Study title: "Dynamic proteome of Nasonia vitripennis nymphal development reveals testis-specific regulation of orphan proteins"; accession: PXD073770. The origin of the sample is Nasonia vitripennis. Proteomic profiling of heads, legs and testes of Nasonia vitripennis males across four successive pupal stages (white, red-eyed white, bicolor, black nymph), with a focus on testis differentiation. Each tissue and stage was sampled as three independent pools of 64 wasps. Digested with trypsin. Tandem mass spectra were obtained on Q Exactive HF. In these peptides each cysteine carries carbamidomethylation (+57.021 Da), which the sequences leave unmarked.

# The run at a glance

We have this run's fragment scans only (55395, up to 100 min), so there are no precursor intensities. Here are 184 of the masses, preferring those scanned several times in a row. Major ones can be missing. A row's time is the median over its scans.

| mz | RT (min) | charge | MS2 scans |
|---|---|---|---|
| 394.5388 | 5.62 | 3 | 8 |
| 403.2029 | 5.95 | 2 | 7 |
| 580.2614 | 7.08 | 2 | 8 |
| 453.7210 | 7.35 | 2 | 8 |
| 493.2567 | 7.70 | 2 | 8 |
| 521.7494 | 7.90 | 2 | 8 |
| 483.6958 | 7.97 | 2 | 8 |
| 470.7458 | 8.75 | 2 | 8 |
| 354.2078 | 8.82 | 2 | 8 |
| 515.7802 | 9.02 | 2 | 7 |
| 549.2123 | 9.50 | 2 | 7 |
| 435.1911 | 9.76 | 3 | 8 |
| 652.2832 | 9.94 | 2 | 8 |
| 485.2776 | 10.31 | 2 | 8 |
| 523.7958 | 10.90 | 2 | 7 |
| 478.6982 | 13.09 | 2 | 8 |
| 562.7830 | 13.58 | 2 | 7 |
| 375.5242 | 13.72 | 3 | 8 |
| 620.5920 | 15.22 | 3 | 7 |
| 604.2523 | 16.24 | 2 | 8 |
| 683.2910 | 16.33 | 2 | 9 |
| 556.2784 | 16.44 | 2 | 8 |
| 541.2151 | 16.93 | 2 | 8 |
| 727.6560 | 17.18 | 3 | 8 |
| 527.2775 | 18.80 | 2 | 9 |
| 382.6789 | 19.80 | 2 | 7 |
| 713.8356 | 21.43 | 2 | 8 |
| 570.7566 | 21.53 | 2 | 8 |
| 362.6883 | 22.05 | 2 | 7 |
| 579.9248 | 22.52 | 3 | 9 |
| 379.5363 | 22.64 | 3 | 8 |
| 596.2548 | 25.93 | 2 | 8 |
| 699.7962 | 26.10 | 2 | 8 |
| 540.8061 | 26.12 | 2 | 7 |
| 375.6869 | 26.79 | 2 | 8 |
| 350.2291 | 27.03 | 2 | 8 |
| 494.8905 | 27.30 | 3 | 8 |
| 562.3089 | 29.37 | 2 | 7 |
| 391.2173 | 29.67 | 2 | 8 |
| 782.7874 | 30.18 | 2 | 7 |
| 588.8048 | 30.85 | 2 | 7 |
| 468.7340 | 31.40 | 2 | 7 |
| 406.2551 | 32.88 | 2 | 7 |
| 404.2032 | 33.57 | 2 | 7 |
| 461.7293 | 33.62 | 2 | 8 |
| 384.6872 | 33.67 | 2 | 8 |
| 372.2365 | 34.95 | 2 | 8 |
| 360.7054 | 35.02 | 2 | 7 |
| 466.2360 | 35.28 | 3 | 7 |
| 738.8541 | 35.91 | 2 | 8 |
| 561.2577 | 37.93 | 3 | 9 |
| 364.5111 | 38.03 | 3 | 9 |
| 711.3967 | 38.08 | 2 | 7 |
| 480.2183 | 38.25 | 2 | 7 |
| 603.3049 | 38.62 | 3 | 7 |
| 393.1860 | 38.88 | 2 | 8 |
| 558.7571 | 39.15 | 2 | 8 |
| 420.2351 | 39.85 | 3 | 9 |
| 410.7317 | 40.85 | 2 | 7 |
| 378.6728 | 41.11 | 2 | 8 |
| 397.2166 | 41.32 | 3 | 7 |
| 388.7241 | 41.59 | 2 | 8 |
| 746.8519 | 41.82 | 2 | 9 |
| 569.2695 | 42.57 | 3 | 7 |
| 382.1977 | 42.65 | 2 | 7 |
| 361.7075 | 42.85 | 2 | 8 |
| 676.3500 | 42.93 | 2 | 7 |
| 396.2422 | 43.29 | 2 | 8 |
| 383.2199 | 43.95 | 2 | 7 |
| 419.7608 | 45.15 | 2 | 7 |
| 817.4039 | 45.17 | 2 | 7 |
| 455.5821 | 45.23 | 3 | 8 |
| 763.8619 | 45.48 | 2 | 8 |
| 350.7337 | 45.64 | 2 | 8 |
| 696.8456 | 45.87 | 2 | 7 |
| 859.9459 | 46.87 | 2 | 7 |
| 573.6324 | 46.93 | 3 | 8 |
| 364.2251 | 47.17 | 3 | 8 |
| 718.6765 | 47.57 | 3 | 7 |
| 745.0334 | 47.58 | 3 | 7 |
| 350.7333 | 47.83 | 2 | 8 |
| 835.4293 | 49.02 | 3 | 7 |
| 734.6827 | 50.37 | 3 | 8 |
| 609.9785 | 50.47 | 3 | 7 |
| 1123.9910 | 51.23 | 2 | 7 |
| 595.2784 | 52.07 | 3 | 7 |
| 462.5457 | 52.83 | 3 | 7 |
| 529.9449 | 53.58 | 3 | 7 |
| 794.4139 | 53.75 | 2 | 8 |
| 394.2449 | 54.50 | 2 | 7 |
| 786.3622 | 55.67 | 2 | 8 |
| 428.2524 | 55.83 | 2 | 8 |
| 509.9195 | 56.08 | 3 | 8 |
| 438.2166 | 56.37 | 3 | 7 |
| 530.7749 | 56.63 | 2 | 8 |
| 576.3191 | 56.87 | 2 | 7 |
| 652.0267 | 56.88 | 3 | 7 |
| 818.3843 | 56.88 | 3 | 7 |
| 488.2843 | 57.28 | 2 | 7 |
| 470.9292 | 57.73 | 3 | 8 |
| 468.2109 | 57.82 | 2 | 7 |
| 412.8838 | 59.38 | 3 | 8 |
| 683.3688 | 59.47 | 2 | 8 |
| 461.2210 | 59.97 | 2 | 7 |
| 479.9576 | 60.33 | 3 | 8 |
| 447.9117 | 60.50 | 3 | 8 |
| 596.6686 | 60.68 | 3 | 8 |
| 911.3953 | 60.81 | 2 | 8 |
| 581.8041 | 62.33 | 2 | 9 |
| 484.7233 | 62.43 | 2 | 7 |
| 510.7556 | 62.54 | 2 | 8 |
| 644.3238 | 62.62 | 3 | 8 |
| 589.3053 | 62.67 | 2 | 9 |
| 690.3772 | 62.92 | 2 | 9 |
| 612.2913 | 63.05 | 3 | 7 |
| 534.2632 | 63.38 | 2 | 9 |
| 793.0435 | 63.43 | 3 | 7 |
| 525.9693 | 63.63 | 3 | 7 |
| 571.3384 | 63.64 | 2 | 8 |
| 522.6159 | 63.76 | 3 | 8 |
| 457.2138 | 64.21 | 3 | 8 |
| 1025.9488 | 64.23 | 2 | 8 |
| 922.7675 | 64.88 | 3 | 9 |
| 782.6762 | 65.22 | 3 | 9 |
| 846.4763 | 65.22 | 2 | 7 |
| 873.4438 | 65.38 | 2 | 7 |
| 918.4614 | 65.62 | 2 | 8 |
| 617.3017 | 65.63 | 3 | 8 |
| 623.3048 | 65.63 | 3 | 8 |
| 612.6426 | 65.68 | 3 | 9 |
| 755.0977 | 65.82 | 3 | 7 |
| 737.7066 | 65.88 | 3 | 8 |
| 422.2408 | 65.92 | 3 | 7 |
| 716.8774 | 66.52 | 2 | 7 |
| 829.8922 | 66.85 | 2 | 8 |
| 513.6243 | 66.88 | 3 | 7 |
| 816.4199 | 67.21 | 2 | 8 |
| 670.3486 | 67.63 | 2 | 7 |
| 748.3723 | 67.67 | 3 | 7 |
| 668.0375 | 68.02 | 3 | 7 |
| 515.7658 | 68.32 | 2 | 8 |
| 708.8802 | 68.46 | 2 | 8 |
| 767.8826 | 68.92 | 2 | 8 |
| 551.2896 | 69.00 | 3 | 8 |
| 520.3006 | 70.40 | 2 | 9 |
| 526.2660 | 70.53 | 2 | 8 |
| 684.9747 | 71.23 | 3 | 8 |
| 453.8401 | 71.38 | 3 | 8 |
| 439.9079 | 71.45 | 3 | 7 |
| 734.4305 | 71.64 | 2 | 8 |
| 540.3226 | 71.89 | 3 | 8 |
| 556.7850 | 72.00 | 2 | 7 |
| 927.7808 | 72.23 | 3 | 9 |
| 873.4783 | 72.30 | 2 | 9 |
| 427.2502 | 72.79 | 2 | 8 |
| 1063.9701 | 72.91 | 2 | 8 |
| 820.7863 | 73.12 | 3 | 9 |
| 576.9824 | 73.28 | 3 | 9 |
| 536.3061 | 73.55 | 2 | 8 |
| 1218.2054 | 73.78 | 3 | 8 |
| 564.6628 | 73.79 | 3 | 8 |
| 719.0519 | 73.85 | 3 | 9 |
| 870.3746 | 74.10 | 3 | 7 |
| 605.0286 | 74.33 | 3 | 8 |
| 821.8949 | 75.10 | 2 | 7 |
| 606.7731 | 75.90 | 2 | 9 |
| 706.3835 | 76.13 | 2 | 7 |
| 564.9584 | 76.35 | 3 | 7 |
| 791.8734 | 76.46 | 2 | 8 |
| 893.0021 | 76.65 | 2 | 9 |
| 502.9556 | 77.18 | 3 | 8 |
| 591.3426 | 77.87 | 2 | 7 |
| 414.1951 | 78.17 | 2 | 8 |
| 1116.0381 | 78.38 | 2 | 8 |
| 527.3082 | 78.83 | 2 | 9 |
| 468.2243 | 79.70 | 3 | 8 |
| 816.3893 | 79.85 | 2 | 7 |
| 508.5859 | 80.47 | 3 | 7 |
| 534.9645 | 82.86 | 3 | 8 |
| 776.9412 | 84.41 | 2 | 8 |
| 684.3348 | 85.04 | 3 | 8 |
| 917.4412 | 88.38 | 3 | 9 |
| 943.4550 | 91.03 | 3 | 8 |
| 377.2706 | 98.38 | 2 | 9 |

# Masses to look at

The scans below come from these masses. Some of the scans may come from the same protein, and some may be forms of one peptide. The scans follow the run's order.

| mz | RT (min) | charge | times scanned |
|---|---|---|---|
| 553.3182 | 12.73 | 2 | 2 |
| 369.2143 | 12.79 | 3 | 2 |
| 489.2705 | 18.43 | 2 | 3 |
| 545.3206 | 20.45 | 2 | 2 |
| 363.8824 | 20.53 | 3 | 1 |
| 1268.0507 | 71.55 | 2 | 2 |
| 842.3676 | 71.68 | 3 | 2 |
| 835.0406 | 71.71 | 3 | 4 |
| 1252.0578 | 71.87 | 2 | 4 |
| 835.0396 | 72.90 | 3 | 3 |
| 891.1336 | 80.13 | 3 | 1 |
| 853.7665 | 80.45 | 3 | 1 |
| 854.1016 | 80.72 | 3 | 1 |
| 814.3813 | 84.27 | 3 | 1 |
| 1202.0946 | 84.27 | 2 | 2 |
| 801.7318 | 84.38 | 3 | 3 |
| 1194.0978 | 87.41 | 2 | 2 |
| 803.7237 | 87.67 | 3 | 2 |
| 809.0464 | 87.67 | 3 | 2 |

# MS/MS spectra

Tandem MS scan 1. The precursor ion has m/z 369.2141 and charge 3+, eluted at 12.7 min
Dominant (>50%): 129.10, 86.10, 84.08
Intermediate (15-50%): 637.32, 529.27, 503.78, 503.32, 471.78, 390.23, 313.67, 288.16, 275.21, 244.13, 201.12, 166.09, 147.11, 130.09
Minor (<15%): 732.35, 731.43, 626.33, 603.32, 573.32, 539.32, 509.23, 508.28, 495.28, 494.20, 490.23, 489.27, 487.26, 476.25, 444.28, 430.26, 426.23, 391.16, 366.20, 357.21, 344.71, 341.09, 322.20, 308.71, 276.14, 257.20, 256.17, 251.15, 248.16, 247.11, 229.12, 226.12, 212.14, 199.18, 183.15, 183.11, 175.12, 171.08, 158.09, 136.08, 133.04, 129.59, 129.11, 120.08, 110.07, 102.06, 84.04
Sequence: VM(+15.99)KDILDKK, confident, 99%
Peak labels: 84.08: imm. K-NH3; 86.10: imm. L/I; 129.10: y1-H2O; 129.59: y2-NH3^2; 130.09: y1-NH3; 147.11: y1; 183.11: b2-CH4SO; 247.11: b2; 257.20: y2-H2O; 275.21: y2; 308.71: y5^2; 357.21: y6-H2O^2; 390.23: y3; 391.16: internal M(+15.99)KD; 426.23: b4-CH4SO; 430.26: y7^2; 471.78: y8-CH4SO^2; 490.23: b4; 495.28: y8-NH3^2; 503.32: y4; 503.78: y8^2; 539.32: b5-CH4SO; 603.32: b5; 731.43: y6

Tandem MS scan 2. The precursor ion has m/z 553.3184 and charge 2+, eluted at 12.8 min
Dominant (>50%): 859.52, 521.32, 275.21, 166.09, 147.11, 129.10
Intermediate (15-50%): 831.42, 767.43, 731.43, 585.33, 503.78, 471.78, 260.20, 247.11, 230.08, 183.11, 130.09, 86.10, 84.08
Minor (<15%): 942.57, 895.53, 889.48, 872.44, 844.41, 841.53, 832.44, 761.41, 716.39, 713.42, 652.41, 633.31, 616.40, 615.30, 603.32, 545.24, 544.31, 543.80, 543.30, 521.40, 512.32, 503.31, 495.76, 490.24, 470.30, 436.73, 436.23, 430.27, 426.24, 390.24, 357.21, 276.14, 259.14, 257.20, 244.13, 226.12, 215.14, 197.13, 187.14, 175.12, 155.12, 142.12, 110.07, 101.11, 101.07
The same neutral mass as scan 1, in a different charge state and at about the same time. The peaks in common include that scan's b5, y1, y2, y3, y4, y6, y7^2 and y8^2.
Sequence: VM(+15.99)KDILDKK, confident, 99%
Peak labels: 84.08: imm. K-NH3; 86.10: imm. L/I; 101.11: imm. K; 129.10: y1-H2O; 130.09: y1-NH3; 147.11: y1; 183.11: b2-CH4SO; 244.13: internal KD; 247.11: b2; 257.20: y2-H2O; 275.21: y2; 276.14: internal M(+15.99)K; 357.21: y6-H2O^2; 390.24: y3; 426.24: b4-CH4SO; 430.27: y7^2; 470.30: internal KDIL; 471.78: y8-CH4SO^2; 490.24: b4; 503.31: y4; 503.78: y8^2; 521.32: precursor-CH4SO^2; 544.31: precursor-H2O^2; 603.32: b5; 616.40: y5; 713.42: y6-H2O; 716.39: b6; 731.43: y6; 767.43: b7-CH4SO; 831.42: b7; 841.53: y7-H2O; 859.52: y7; 895.53: b8-CH4SO; 942.57: y8-CH4SO

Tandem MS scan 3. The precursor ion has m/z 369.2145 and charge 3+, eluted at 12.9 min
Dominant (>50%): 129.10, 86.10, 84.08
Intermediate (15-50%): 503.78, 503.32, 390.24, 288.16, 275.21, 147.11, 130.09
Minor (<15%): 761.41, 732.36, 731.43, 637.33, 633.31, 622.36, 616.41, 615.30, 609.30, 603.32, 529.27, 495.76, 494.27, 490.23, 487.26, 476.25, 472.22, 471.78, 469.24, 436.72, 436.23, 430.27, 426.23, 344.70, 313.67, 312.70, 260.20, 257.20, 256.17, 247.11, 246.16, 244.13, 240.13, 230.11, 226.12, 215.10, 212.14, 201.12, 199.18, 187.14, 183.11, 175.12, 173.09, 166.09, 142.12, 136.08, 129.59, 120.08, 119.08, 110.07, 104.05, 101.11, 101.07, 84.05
The same neutral mass as scan 2, at another charge and at about the same time. The peaks in common include scan 2's y1, y2, y3, y4, y5, y6, y7^2 and y8^2.
Sequence: VM(+15.99)KDILDKK, confident, 99%
Peak labels: 84.08: imm. K-NH3; 86.10: imm. L/I; 101.11: imm. K; 104.05: imm. M; 129.10: y1-H2O; 129.59: y2-NH3^2; 130.09: y1-NH3; 147.11: y1; 183.11: b2-CH4SO; 247.11: b2; 257.20: y2-H2O; 275.21: y2; 390.24: y3; 426.23: b4-CH4SO; 430.27: y7^2; 471.78: y8-CH4SO^2; 472.22: b4-H2O; 490.23: b4; 503.32: y4; 503.78: y8^2; 603.32: b5; 616.41: y5; 731.43: y6

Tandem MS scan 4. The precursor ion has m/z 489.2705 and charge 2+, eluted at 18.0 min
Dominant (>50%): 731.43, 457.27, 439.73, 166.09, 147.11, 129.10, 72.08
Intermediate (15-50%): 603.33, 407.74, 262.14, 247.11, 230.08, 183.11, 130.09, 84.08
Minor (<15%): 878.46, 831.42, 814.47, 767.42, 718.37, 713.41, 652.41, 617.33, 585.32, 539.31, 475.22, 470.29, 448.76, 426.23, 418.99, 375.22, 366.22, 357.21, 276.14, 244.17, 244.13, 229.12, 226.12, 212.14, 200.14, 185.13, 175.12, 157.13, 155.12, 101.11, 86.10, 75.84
Against scan 1, this peptide measures about 128.09 Da lighter. Recurring here: scan 1's b2 and y1. Moved by the same mass, divided by the ion's charge: scan 1's y3 to 262.14 (y2 here), y4 to 375.22 (y3 here), y6 to 603.33 (y5 here), y7^2 to 366.22 (y6^2 here), y8^2 to 439.73 (y7^2 here).
Sequence: VM(+15.99)KDILDK, confident, 99%
Peak labels: 72.08: imm. V; 84.08: imm. K-NH3; 86.10: imm. L/I; 101.11: imm. K; 129.10: y1-H2O; 130.09: y1-NH3; 147.11: y1; 183.11: b2-CH4SO; 229.12: internal DI; 244.13: y2-H2O; 247.11: b2; 262.14: y2; 276.14: internal M(+15.99)K; 357.21: y3-H2O; 366.22: y6^2; 375.22: y3; 407.74: y7-CH4SO^2; 426.23: b4-CH4SO; 439.73: y7^2; 457.27: precursor-CH4SO^2; 470.29: y4-H2O; 585.32: y5-H2O; 603.33: y5; 713.41: y6-H2O; 731.43: y6; 767.42: b7-CH4SO; 814.47: y7-CH4SO; 831.42: b7; 878.46: y7

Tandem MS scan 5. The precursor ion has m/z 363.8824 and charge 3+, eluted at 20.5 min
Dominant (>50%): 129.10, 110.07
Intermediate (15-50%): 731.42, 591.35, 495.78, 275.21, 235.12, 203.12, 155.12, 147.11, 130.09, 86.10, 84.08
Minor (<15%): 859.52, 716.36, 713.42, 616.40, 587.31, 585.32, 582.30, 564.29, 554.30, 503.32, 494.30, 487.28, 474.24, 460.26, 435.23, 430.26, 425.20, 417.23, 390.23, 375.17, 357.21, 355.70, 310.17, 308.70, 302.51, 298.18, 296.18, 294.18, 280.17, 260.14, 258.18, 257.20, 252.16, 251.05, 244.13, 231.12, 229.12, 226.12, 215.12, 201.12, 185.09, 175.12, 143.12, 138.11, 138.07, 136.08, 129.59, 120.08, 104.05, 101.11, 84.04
Compared with scan 1, this peptide measures about 16.00 Da lighter. Recurring here: that scan's y1, y2, y3, y4, y5^2, y6 and y7^2. Moved by the same mass, divided by the ion's charge: scan 1's b2 to 231.12, b4 to 474.24, y8^2 to 495.78.
Sequence: VMKDILDKK, confident, 99%
Peak labels: 84.08: imm. K-NH3; 86.10: imm. L/I; 101.11: imm. K; 104.05: imm. M; 129.10: y1-H2O; 129.59: y2-NH3^2; 130.09: y1-NH3; 138.11: y2^2; 147.11: y1; 203.12: a2; 231.12: b2; 252.16: y4^2; 257.20: y2-H2O; 258.18: y2-NH3; 275.21: y2; 308.70: y5^2; 357.21: y6-H2O^2; 375.17: internal MKD; 390.23: y3; 430.26: y7^2; 474.24: b4; 495.78: y8^2; 503.32: y4; 616.40: y5; 713.42: y6-H2O; 731.42: y6; 859.52: y7

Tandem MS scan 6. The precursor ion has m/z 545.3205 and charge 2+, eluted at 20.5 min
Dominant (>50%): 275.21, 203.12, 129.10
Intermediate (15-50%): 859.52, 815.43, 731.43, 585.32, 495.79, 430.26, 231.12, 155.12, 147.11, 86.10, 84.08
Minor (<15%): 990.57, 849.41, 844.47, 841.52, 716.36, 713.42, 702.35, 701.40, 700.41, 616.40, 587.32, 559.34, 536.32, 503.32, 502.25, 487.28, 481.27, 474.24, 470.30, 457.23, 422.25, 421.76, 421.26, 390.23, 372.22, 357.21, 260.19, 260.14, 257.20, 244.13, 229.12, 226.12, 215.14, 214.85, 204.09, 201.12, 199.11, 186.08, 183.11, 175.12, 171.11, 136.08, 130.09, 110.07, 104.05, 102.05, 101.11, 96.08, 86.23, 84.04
Same neutral mass as scan 5, in a different charge state and at about the same time. Recurring here: scan 5's y2, y3, y4, y5, y6, y7, y7^2 and y8^2.
Sequence: VMKDILDKK, confident, 99%
Peak labels: 84.08: imm. K-NH3; 86.10: imm. L/I; 101.11: imm. K; 104.05: imm. M; 129.10: y1-H2O; 130.09: y1-NH3; 147.11: y1; 201.12: internal DI-CO; 203.12: a2; 229.12: internal DI; 231.12: b2; 244.13: internal KD; 257.20: y2-H2O; 260.14: internal MK; 275.21: y2; 357.21: y6-H2O^2; 372.22: y3-H2O; 390.23: y3; 421.26: y7-H2O^2; 421.76: y7-NH3^2; 430.26: y7^2; 457.23: internal DILD; 470.30: internal KDIL; 474.24: b4; 495.79: y8^2; 503.32: y4; 536.32: precursor-H2O^2; 587.32: b5; 616.40: y5; 700.41: b6; 713.42: y6-H2O; 731.43: y6; 815.43: b7; 841.52: y7-H2O; 859.52: y7; 990.57: y8

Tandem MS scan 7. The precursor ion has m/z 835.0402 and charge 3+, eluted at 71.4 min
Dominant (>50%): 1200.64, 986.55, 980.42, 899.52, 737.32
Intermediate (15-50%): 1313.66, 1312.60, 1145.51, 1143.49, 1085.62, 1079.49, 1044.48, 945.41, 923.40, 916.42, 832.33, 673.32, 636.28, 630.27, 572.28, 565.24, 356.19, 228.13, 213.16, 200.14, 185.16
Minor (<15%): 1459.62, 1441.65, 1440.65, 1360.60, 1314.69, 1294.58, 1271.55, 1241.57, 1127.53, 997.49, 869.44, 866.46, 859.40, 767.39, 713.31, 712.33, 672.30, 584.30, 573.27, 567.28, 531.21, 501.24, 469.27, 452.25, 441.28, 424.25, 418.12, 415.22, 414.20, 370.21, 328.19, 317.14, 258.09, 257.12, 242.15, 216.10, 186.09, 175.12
Sequence: LVDSPCCIVTSQYGWTANM(+15.99)ER, confident, 99%
Peak labels: 175.12: y1; 185.16: a2; 186.09: internal AN; 213.16: b2; 216.10: internal SQ; 258.09: internal PC; 317.14: internal TSQ; 328.19: b3; 415.22: b4; 418.12: internal PCC; 501.24: y4-CH4SO; 531.21: internal PCCI; 565.24: y4; 572.28: y5-CH4SO; 630.27: internal PCCIV; 636.28: y5; 672.30: b6; 673.32: y6-CH4SO; 737.32: y6; 832.33: b7; 859.40: y7-CH4SO; 916.42: y8-CH4SO; 923.40: y7; 945.41: b8; 980.42: y8; 1044.48: b9; 1079.49: y9-CH4SO; 1127.53: b10-H2O; 1143.49: y9; 1271.55: y10; 1294.58: y11-CH4SO; 1360.60: b12; 1459.62: y12
Likely also present: VAANLDVSPASDIIGVK (2+), giving 242.15: b3; 356.19: b4; 469.27: b5; 584.30: b6; 899.52: y9; 986.55: y10; 1085.62: y11; 1200.64: y12

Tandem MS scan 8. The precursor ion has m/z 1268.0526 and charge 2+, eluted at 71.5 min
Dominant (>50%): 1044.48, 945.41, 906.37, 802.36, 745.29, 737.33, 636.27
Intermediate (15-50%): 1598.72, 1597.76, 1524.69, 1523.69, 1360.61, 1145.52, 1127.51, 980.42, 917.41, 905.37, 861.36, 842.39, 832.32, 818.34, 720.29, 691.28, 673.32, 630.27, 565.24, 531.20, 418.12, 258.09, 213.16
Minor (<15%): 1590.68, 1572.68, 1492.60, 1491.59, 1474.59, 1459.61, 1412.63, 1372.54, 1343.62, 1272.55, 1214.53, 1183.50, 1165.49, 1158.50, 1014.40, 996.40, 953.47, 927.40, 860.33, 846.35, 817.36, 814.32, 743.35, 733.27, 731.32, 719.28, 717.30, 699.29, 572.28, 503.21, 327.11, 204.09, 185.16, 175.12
Sequence: no peptide assigned

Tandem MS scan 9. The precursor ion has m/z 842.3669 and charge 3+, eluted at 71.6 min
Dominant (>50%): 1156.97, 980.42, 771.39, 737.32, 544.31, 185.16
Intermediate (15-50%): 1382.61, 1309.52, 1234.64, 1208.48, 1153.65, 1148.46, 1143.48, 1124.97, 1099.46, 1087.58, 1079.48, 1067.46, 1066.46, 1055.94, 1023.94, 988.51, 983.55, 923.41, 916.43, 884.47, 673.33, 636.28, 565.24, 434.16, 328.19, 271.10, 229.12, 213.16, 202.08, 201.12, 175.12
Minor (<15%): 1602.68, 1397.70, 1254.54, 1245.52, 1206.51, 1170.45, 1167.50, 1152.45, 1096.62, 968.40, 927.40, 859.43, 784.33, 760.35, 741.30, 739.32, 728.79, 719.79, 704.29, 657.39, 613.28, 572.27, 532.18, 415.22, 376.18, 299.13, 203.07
Sequence: not identified

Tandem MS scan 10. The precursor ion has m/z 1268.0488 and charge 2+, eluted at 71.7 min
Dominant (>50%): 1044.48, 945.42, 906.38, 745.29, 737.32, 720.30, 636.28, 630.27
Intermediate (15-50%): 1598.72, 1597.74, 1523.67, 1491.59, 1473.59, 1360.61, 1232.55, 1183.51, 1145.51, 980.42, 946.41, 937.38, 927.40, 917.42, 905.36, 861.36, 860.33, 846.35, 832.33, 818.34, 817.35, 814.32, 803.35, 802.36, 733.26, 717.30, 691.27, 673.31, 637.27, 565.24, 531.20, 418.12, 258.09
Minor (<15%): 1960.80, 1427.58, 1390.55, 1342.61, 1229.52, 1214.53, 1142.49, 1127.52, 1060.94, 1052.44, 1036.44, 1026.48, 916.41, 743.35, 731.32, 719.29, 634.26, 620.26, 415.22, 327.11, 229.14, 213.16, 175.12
Sequence: unknown

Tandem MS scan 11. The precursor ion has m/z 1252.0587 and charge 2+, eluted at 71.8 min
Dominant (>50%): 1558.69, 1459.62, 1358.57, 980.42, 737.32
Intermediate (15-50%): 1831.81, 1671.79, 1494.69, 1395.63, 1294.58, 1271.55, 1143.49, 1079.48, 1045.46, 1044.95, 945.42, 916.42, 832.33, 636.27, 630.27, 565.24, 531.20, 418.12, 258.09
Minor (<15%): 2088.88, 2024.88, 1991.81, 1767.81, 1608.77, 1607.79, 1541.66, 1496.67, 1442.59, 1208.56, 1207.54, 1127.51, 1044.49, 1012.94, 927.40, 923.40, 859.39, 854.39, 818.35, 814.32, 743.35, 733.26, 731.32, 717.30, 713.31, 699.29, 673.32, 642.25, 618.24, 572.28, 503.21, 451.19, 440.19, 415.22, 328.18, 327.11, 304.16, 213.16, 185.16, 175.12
The same neutral mass as scan 7, in a different charge state and at about the same time. Shared peaks include scan 7's y4, y5, y6, y7, y8, y9, y10 and y12.
Sequence: LVDSPCCIVTSQYGWTANM(+15.99)ER, confident, 99%
Peak labels: 175.12: y1; 185.16: a2; 213.16: b2; 258.09: internal PC; 304.16: y2; 328.18: b3; 415.22: b4; 418.12: internal PCC; 451.19: y3; 531.20: internal PCCI; 565.24: y4; 572.28: y5-CH4SO; 630.27: internal PCCIV; 636.27: y5; 673.32: y6-CH4SO; 731.32: internal PCCIVT; 737.32: y6; 814.32: b7-H2O; 832.33: b7; 916.42: y8-CH4SO; 923.40: y7; 927.40: b8-H2O; 945.42: b8; 980.42: y8; 1012.94: y17-CH4SO^2; 1044.49: b9; 1044.95: y17^2; 1045.46: y17^2 iso1; 1079.48: y9-CH4SO; 1127.51: b10-H2O; 1143.49: y9; 1207.54: y10-CH4SO; 1271.55: y10; 1294.58: y11-CH4SO; 1358.57: y11; 1395.63: y12-CH4SO; 1442.59: y12-NH3; 1459.62: y12; 1494.69: y13-CH4SO; 1541.66: y13-NH3; 1558.69: y13; 1671.79: y14; 1767.81: y15-CH4SO; 1831.81: y15; 2024.88: y17-CH4SO; 2088.88: y17

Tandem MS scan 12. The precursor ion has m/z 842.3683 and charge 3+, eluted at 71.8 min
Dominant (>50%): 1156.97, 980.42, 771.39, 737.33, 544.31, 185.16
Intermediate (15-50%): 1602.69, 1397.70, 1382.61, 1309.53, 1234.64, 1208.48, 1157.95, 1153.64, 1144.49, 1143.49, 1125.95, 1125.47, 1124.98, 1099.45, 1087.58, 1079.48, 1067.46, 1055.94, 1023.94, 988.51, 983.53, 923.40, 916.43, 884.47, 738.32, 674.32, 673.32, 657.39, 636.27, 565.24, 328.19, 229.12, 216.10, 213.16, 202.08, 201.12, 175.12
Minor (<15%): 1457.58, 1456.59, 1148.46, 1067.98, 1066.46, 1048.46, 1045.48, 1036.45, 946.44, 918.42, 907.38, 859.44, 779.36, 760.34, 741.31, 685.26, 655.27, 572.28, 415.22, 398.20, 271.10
Sequence: no peptide assigned

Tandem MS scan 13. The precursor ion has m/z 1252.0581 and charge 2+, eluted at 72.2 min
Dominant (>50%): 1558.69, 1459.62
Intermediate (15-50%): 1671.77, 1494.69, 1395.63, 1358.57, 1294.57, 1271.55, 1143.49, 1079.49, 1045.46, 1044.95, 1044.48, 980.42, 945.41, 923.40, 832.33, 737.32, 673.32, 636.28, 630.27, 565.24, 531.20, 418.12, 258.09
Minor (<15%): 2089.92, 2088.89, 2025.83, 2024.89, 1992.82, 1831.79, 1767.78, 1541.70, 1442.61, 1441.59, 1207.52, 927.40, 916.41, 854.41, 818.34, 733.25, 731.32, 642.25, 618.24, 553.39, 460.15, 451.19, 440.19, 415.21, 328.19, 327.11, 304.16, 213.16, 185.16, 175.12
The same precursor as scan 11 and at about the same time. Shared peaks include scan 11's y10, y11, y12, y13, y14, y15, y17 and y17^2.
Sequence: LVDSPCCIVTSQYGWTANM(+15.99)ER, confident, 99%
Peak labels: 175.12: y1; 185.16: a2; 213.16: b2; 258.09: internal PC; 304.16: y2; 328.19: b3; 415.21: b4; 418.12: internal PCC; 451.19: y3; 531.20: internal PCCI; 565.24: y4; 636.28: y5; 731.32: internal PCCIVT; 737.32: y6; 832.33: b7; 916.41: y15^2; 923.40: y7; 927.40: b8-H2O; 945.41: b8; 980.42: y8; 1044.48: b9; 1044.95: y17^2; 1079.49: y9-CH4SO; 1143.49: y9; 1271.55: y10; 1294.57: y11-CH4SO; 1358.57: y11; 1395.63: y12-CH4SO; 1442.61: y12-NH3; 1459.62: y12; 1494.69: y13-CH4SO; 1558.69: y13; 1671.77: y14; 1831.79: y15; 2024.89: y17-CH4SO; 2088.89: y17

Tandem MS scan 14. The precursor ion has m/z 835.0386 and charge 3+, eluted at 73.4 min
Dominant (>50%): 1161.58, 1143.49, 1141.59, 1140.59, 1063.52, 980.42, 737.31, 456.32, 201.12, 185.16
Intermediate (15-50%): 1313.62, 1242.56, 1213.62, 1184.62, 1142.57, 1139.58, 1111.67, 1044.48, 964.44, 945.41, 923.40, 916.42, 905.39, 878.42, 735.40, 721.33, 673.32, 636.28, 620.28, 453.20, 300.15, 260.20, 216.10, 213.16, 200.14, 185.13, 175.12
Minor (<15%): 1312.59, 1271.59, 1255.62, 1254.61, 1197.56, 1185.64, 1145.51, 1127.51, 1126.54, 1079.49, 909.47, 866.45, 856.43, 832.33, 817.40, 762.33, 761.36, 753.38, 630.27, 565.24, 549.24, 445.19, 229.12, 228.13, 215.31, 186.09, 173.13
Same precursor as scan 7, but 2 min later. Shared peaks include scan 7's b9, y1, y4, y5, y6, y7, y8 and y9.
Sequence: LVDSPCCIVTSQYGWTANM(+15.99)ER, confident, 99%
Peak labels: 175.12: y1; 185.16: a2; 213.16: b2; 453.20: y7-H2O^2; 565.24: y4; 630.27: internal PCCIV; 636.28: y5; 737.31: y6; 832.33: b7; 905.39: y7-H2O; 916.42: y15^2; 923.40: y7; 945.41: b8; 980.42: y8; 1044.48: b9; 1079.49: y9-CH4SO; 1127.51: b10-H2O; 1143.49: y9; 1145.51: b10

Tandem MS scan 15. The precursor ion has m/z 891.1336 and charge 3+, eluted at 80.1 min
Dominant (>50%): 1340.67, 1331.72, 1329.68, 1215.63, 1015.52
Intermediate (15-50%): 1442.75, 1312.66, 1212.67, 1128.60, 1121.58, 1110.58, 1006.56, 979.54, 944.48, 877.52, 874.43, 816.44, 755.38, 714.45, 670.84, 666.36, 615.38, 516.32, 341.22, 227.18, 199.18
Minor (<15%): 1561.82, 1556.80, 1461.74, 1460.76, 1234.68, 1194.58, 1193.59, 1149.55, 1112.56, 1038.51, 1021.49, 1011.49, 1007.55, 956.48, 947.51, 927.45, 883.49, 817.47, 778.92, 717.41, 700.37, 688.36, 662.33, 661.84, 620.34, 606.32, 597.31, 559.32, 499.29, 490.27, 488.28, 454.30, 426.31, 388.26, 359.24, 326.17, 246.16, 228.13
Sequence: KRGFEVVYMTEPIDEYVVQQLK, confident, 99%
Peak labels: 228.13: internal VQ; 326.17: internal PID; 388.26: y3; 490.27: b8^2; 499.29: y4-NH3; 516.32: y4; 597.31: b10-H2O^2; 606.32: b10^2; 615.38: y5; 661.84: b11-H2O^2; 662.33: b11-NH3^2; 666.36: y11^2; 670.84: b11^2; 714.45: y6; 717.41: b6; 877.52: y7; 979.54: b8; 1006.56: y8; 1110.58: b9; 1121.58: y9; 1194.58: b10-NH3; 1234.68: y10; 1331.72: y11; 1340.67: b11; 1442.75: y12-H2O; 1460.76: y12; 1561.82: y13
Likely also present: LLNLNSLAQQEAELAR (2+), giving 227.18: b2; 246.16: y2; 341.22: b3; 454.30: b4; 488.28: y4; 559.32: y5; 688.36: y6; 944.48: y8; 1015.52: y9; 1128.60: y10; 1215.63: y11; 1329.68: y12; 1556.80: y14

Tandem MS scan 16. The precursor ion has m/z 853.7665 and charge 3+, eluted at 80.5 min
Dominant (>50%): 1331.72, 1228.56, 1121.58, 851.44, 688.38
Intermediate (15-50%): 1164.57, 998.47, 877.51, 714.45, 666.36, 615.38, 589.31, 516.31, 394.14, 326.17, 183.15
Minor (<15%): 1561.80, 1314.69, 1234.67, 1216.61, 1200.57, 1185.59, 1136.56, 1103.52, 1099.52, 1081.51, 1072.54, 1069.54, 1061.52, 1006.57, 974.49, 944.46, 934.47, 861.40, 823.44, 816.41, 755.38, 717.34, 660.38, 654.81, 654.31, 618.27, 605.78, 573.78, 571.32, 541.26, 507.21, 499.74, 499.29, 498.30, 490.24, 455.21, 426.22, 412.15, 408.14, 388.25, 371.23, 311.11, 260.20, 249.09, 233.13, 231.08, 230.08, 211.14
Against scan 15, the neutral mass is about 112.10 Da lighter. The peaks in common include scan 15's y5, y6, y7, y9, y10, y11, y11^2 and y13. Shifted by that mass: scan 15's b9 to 998.47 (b8 here), b11 to 1228.56 (b10 here).
Sequence: RGFEVVYM(+15.99)TEPIDEYVVQQLK, confident, 99%
Peak labels: 183.15: internal PI-CO; 211.14: internal PI; 231.08: internal M(+15.99)T-H2O; 249.09: internal M(+15.99)T; 260.20: y2; 311.11: internal YM(+15.99); 326.17: internal PID; 371.23: y3-NH3; 388.25: y3; 394.14: internal YM(+15.99)T-H2O; 408.14: internal DEY; 412.15: internal YM(+15.99)T; 426.22: b7^2; 455.21: internal EPID; 490.24: b4; 498.30: y4-H2O; 499.29: y4-NH3; 499.74: b8^2; 507.21: internal DEYV; 516.31: y4; 541.26: b9-H2O^2; 589.31: b5; 605.78: b10-H2O^2; 615.38: y5; 618.27: internal PIDEY; 654.31: b11-H2O^2; 660.38: a6; 666.36: y11^2; 688.38: b6; 714.45: y6; 717.34: internal PIDEYV; 823.44: a7; 851.44: b7; 877.51: y7; 998.47: b8; 1081.51: b9-H2O; 1099.52: b9; 1121.58: y9; 1164.57: y19-H2O^2; 1200.57: a10; 1228.56: b10; 1234.67: y10; 1314.69: y11-NH3; 1331.72: y11; 1561.80: y13

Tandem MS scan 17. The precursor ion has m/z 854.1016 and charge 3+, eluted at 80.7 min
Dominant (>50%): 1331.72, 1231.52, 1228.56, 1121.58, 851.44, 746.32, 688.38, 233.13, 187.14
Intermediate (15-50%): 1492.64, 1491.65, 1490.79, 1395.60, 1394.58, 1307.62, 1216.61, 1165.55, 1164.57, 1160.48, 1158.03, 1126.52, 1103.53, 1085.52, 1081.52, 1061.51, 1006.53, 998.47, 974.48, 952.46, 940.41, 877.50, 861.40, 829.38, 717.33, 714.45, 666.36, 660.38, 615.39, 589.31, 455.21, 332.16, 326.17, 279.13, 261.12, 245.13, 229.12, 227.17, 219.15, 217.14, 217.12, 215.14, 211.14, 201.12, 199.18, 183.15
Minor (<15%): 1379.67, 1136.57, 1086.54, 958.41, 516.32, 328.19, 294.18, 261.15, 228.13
Sequence: RGFEVVYM(+15.99)TEPIDEYVVQQLK picked at isotope +1, confident, 99%
Peak labels: 326.17: internal PID; 328.19: internal EVV; 455.21: internal EPID; 516.32: y4; 589.31: b5; 615.39: y5; 660.38: a6; 666.36: y11^2; 688.38: b6; 714.45: y6; 851.44: b7; 877.50: y7; 998.47: b8; 1081.52: b9-H2O; 1121.58: y9; 1164.57: y19-H2O^2; 1228.56: b10; 1307.62: b11-H2O; 1331.72: y11

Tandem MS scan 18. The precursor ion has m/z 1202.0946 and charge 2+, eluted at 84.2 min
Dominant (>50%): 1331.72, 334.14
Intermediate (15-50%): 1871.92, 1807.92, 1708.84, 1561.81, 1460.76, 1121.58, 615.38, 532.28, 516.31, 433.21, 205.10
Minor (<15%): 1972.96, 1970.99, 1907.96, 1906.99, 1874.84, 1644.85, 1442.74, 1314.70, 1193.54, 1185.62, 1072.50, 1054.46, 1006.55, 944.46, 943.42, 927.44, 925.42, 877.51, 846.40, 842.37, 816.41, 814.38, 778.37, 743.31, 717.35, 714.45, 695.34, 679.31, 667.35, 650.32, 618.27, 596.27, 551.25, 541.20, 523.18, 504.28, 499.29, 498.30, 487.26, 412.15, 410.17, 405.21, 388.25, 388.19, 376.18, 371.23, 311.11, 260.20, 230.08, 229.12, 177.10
Against scan 16, the neutral mass is about 156.10 Da lighter. Shared peaks include scan 16's y3, y4, y5, y6, y7, y9, y11 and y13. Shifted by that mass: that scan's b4 to 334.14 (b3 here), b5 to 433.21 (b4 here), b6 to 532.28 (b5 here), b7 to 695.34 (b6 here), b8 to 842.37 (b7 here).
Sequence: GFEVVYM(+15.99)TEPIDEYVVQQLK, confident, 99%
Peak labels: 177.10: a2; 205.10: b2; 229.12: internal EV; 260.20: y2; 311.11: internal YM(+15.99); 334.14: b3; 371.23: y3-NH3; 376.18: internal FEV; 388.25: y3; 405.21: a4; 410.17: internal VYM(+15.99); 412.15: internal YM(+15.99)T; 433.21: b4; 498.30: y4-H2O; 499.29: y4-NH3; 504.28: a5; 516.31: y4; 532.28: b5; 541.20: internal YM(+15.99)TE; 615.38: y5; 618.27: internal PIDEY; 667.35: a6; 695.34: b6; 714.45: y6; 717.35: internal PIDEYV; 778.37: b7-CH4SO; 814.38: a7; 842.37: b7; 877.51: y7; 925.42: b8-H2O; 943.42: b8; 1006.55: y8; 1054.46: b9-H2O; 1121.58: y9; 1314.70: y11-NH3; 1331.72: y11; 1442.74: y12-H2O; 1460.76: y12; 1561.81: y13; 1644.85: y14-CH4SO; 1708.84: y14; 1807.92: y15-CH4SO; 1871.92: y15; 1906.99: y16-CH4SO; 1970.99: y16

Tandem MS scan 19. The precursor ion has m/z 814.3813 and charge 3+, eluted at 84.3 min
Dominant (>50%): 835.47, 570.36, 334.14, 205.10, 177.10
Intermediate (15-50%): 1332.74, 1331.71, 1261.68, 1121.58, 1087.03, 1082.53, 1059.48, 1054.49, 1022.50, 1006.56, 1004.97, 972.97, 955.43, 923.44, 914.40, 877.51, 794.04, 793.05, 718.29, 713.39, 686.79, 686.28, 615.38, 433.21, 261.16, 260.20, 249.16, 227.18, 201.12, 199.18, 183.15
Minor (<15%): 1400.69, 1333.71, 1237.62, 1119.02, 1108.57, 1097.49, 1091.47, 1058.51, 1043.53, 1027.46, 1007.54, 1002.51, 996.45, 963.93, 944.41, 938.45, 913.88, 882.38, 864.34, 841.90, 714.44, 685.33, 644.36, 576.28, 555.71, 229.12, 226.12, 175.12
Against scan 18, this peptide measures about 37.95 Da heavier. The peaks in common include scan 18's b4, y2, y5, y6, y7, y8, y9 and y11.
Sequence: GFEVVYM(+15.99)TEPIDEYVVQQLK with a calcium ion in place of two protons (+37.947 Da); the site is not settled, probable, 90%
Peak labels: 177.10: a2; 205.10: b2; 260.20: y2; 334.14: b3; 433.21: b4; 615.38: y5; 714.44: y6; 793.05: precursor-CH4SO^3; 877.51: y7; 923.44: y15-CH4SO^2; 955.43: y15^2; 972.97: y16-CH4SO^2; 996.45: y16-NH3^2; 1004.97: y16^2; 1006.56: y8; 1022.50: y17-CH4SO^2; 1054.49: y17^2; 1119.02: y18^2; 1121.58: y9; 1331.71: y11

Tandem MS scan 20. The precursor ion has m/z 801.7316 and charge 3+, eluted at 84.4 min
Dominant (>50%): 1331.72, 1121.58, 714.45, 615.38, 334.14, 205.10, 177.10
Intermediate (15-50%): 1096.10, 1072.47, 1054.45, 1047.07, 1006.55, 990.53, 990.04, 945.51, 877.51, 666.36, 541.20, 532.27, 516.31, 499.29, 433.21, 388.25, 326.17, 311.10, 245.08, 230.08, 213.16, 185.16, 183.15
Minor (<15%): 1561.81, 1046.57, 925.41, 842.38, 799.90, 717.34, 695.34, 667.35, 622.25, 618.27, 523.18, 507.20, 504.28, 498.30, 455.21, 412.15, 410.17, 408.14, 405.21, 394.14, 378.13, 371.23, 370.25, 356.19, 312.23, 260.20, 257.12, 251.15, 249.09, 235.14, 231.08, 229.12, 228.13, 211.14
Same neutral mass as scan 18, at another charge and at about the same time. The peaks in common include scan 18's y4, y5, y6, y7, y8, y9, y11 and y13.
Sequence: GFEVVYM(+15.99)TEPIDEYVVQQLK, confident, 99%
Peak labels: 177.10: a2; 183.15: internal PI-CO; 205.10: b2; 211.14: internal PI; 228.13: internal VQ; 229.12: internal EV; 231.08: internal M(+15.99)T-H2O; 245.08: internal DE; 249.09: internal M(+15.99)T; 257.12: internal QQ; 260.20: y2; 311.10: internal YM(+15.99); 326.17: internal PID; 334.14: b3; 356.19: internal VQQ; 370.25: y3-H2O; 371.23: y3-NH3; 378.13: internal M(+15.99)TE; 388.25: y3; 394.14: internal YM(+15.99)T-H2O; 405.21: a4; 408.14: internal DEY; 410.17: internal VYM(+15.99); 412.15: internal YM(+15.99)T; 433.21: b4; 498.30: y4-H2O; 499.29: y4-NH3; 504.28: a5; 516.31: y4; 532.27: b5; 541.20: internal YM(+15.99)TE; 615.38: y5; 666.36: y11^2; 695.34: b6; 714.45: y6; 717.34: internal PIDEYV; 842.38: b7; 877.51: y7; 925.41: b8-H2O; 1006.55: y8; 1054.45: b9-H2O; 1072.47: b9; 1121.58: y9; 1331.72: y11; 1561.81: y13

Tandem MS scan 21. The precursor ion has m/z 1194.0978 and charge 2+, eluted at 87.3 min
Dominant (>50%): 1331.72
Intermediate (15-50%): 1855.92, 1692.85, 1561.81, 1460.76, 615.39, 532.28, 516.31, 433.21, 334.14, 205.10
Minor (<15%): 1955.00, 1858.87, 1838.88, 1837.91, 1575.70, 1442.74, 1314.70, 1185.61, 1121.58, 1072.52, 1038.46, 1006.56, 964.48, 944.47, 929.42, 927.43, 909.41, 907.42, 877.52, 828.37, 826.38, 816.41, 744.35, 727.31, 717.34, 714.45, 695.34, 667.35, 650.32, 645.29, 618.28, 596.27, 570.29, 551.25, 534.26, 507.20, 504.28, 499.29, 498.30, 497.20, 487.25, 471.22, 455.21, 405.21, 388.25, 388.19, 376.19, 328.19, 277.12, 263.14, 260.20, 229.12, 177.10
Against scan 20, the neutral mass is about 15.99 Da lighter. The peaks in common include that scan's y4, y5, y6, y7, y8, y9, y11 and y13. Shifted by that mass: scan 20's b7 to 826.38.
Sequence: GFEVVYMTEPIDEYVVQQLK, confident, 99%
Peak labels: 177.10: a2; 205.10: b2; 229.12: internal EV; 260.20: y2; 263.14: internal VY; 277.12: internal FE; 328.19: internal EVV; 334.14: b3; 376.19: internal FEV; 388.25: y3; 405.21: a4; 433.21: b4; 498.30: y4-H2O; 499.29: y4-NH3; 504.28: a5; 516.31: y4; 532.28: b5; 615.39: y5; 618.28: internal PIDEY; 667.35: a6; 695.34: b6; 714.45: y6; 717.34: internal PIDEYV; 826.38: b7; 877.52: y7; 909.41: b8-H2O; 927.43: b8; 1006.56: y8; 1038.46: b9-H2O; 1121.58: y9; 1314.70: y11-NH3; 1331.72: y11; 1442.74: y12-H2O; 1460.76: y12; 1561.81: y13; 1692.85: y14; 1837.91: y15-H2O; 1838.88: y15-NH3; 1855.92: y15; 1955.00: y16

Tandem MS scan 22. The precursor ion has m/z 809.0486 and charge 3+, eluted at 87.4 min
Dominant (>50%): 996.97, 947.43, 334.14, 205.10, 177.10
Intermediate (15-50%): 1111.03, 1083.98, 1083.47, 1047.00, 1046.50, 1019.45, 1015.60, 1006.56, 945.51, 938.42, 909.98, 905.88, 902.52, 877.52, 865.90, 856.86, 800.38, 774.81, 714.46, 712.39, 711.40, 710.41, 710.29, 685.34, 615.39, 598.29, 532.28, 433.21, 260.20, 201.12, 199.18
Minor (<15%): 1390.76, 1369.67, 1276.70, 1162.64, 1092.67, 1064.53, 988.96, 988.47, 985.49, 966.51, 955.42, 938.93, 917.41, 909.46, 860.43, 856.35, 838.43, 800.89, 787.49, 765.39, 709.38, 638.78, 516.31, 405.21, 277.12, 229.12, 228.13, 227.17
Sequence: unidentified

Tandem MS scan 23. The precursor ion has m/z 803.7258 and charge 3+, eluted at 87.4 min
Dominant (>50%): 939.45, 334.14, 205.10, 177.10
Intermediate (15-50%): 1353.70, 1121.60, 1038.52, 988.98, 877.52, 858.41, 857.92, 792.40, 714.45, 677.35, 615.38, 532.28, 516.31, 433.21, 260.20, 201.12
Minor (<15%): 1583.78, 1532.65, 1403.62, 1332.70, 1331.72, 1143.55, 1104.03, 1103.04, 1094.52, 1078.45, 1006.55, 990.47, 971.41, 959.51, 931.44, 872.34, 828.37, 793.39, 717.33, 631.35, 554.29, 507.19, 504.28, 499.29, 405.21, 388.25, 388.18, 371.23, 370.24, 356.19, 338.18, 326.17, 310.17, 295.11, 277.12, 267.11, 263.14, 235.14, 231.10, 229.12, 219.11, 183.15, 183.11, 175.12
Compared with scan 21, this peptide measures about 21.97 Da heavier. The peaks in common include scan 21's y2, y3, y4, y5, y6, y7, y8 and y11. Moved by the same mass: that scan's y13 to 1583.78.
Sequence: GFEVVYMTEPIDEYVVQQLK with a sodium ion in place of a proton (+21.982 Da); the site is not settled, probable, 90%
Peak labels: 177.10: a2; 201.12: internal EV-CO; 205.10: b2; 229.12: internal EV; 235.14: internal VY-CO; 260.20: y2; 263.14: internal VY; 267.11: internal YM-CO; 277.12: internal FE; 295.11: internal YM; 326.17: internal PID; 334.14: b3; 356.19: internal VQQ; 370.24: y3-H2O; 371.23: y3-NH3; 388.25: y3; 405.21: a4; 433.21: b4; 499.29: y4-NH3; 516.31: y4; 615.38: y5; 714.45: y6; 792.40: y13^2; 857.92: y14^2; 877.52: y7; 939.45: y15^2; 988.98: y16^2; 1006.55: y8; 1038.52: y17^2; 1078.45: b9; 1094.52: y18-NH3^2; 1103.04: y18^2; 1331.72: y11; 1403.62: b12; 1532.65: b13; 1583.78: y13

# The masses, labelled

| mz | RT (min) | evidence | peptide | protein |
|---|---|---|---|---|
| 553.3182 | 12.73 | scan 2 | VM(+15.99)KDILDKK | Heat shock protein 83 (A0A7M7J988) |
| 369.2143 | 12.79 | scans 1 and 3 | VM(+15.99)KDILDKK | Heat shock protein 83 (A0A7M7J988) |
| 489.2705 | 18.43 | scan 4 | VM(+15.99)KDILDK | Heat shock protein 83 (A0A7M7J988) |
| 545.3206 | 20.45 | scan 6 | VMKDILDKK | Heat shock protein 83 (A0A7M7J988) |
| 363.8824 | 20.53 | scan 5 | VMKDILDKK | Heat shock protein 83 (A0A7M7J988) |
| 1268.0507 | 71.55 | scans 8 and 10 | no label | - |
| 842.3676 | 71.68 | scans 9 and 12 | no label | - |
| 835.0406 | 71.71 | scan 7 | LVDSPCCIVTSQYGWTANM(+15.99)ER | Heat shock protein 83 (A0A7M7J988) |
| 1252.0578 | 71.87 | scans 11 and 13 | LVDSPCCIVTSQYGWTANM(+15.99)ER | Heat shock protein 83 (A0A7M7J988) |
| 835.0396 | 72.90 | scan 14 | LVDSPCCIVTSQYGWTANM(+15.99)ER | Heat shock protein 83 (A0A7M7J988) |
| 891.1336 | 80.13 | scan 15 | KRGFEVVYMTEPIDEYVVQQLK | Heat shock protein 83 (A0A7M7J988) |
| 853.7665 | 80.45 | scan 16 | RGFEVVYM(+15.99)TEPIDEYVVQQLK | Heat shock protein 83 (A0A7M7J988) |
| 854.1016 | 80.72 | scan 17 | RGFEVVYM(+15.99)TEPIDEYVVQQLK picked at isotope +1 | Heat shock protein 83 (A0A7M7J988) |
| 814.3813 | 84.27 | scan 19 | GFEVVYM(+15.99)TEPIDEYVVQQLK and a calcium ion in place of two protons (+37.947 Da), position not fixed by the fragments | Heat shock protein 83 (A0A7M7J988) |
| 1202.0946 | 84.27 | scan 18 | GFEVVYM(+15.99)TEPIDEYVVQQLK | Heat shock protein 83 (A0A7M7J988) |
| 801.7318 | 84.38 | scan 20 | GFEVVYM(+15.99)TEPIDEYVVQQLK | Heat shock protein 83 (A0A7M7J988) |
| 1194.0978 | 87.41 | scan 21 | GFEVVYMTEPIDEYVVQQLK | Heat shock protein 83 (A0A7M7J988) |
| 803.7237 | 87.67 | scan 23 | GFEVVYMTEPIDEYVVQQLK plus a sodium ion in place of a proton (+21.982 Da), site not determined | Heat shock protein 83 (A0A7M7J988) |
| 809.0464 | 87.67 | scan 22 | no label | - |

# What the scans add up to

- Scans 1, 2, 3, 4, 5, 6, 7, 11, 13, 14, 15, 16, 17, 18, 19, 20, 21 and 23: 6 peptides of Heat shock protein 83 (A0A7M7J988). These scans cover residues 503-524, 564-572 and 582-602 of its 721 residues.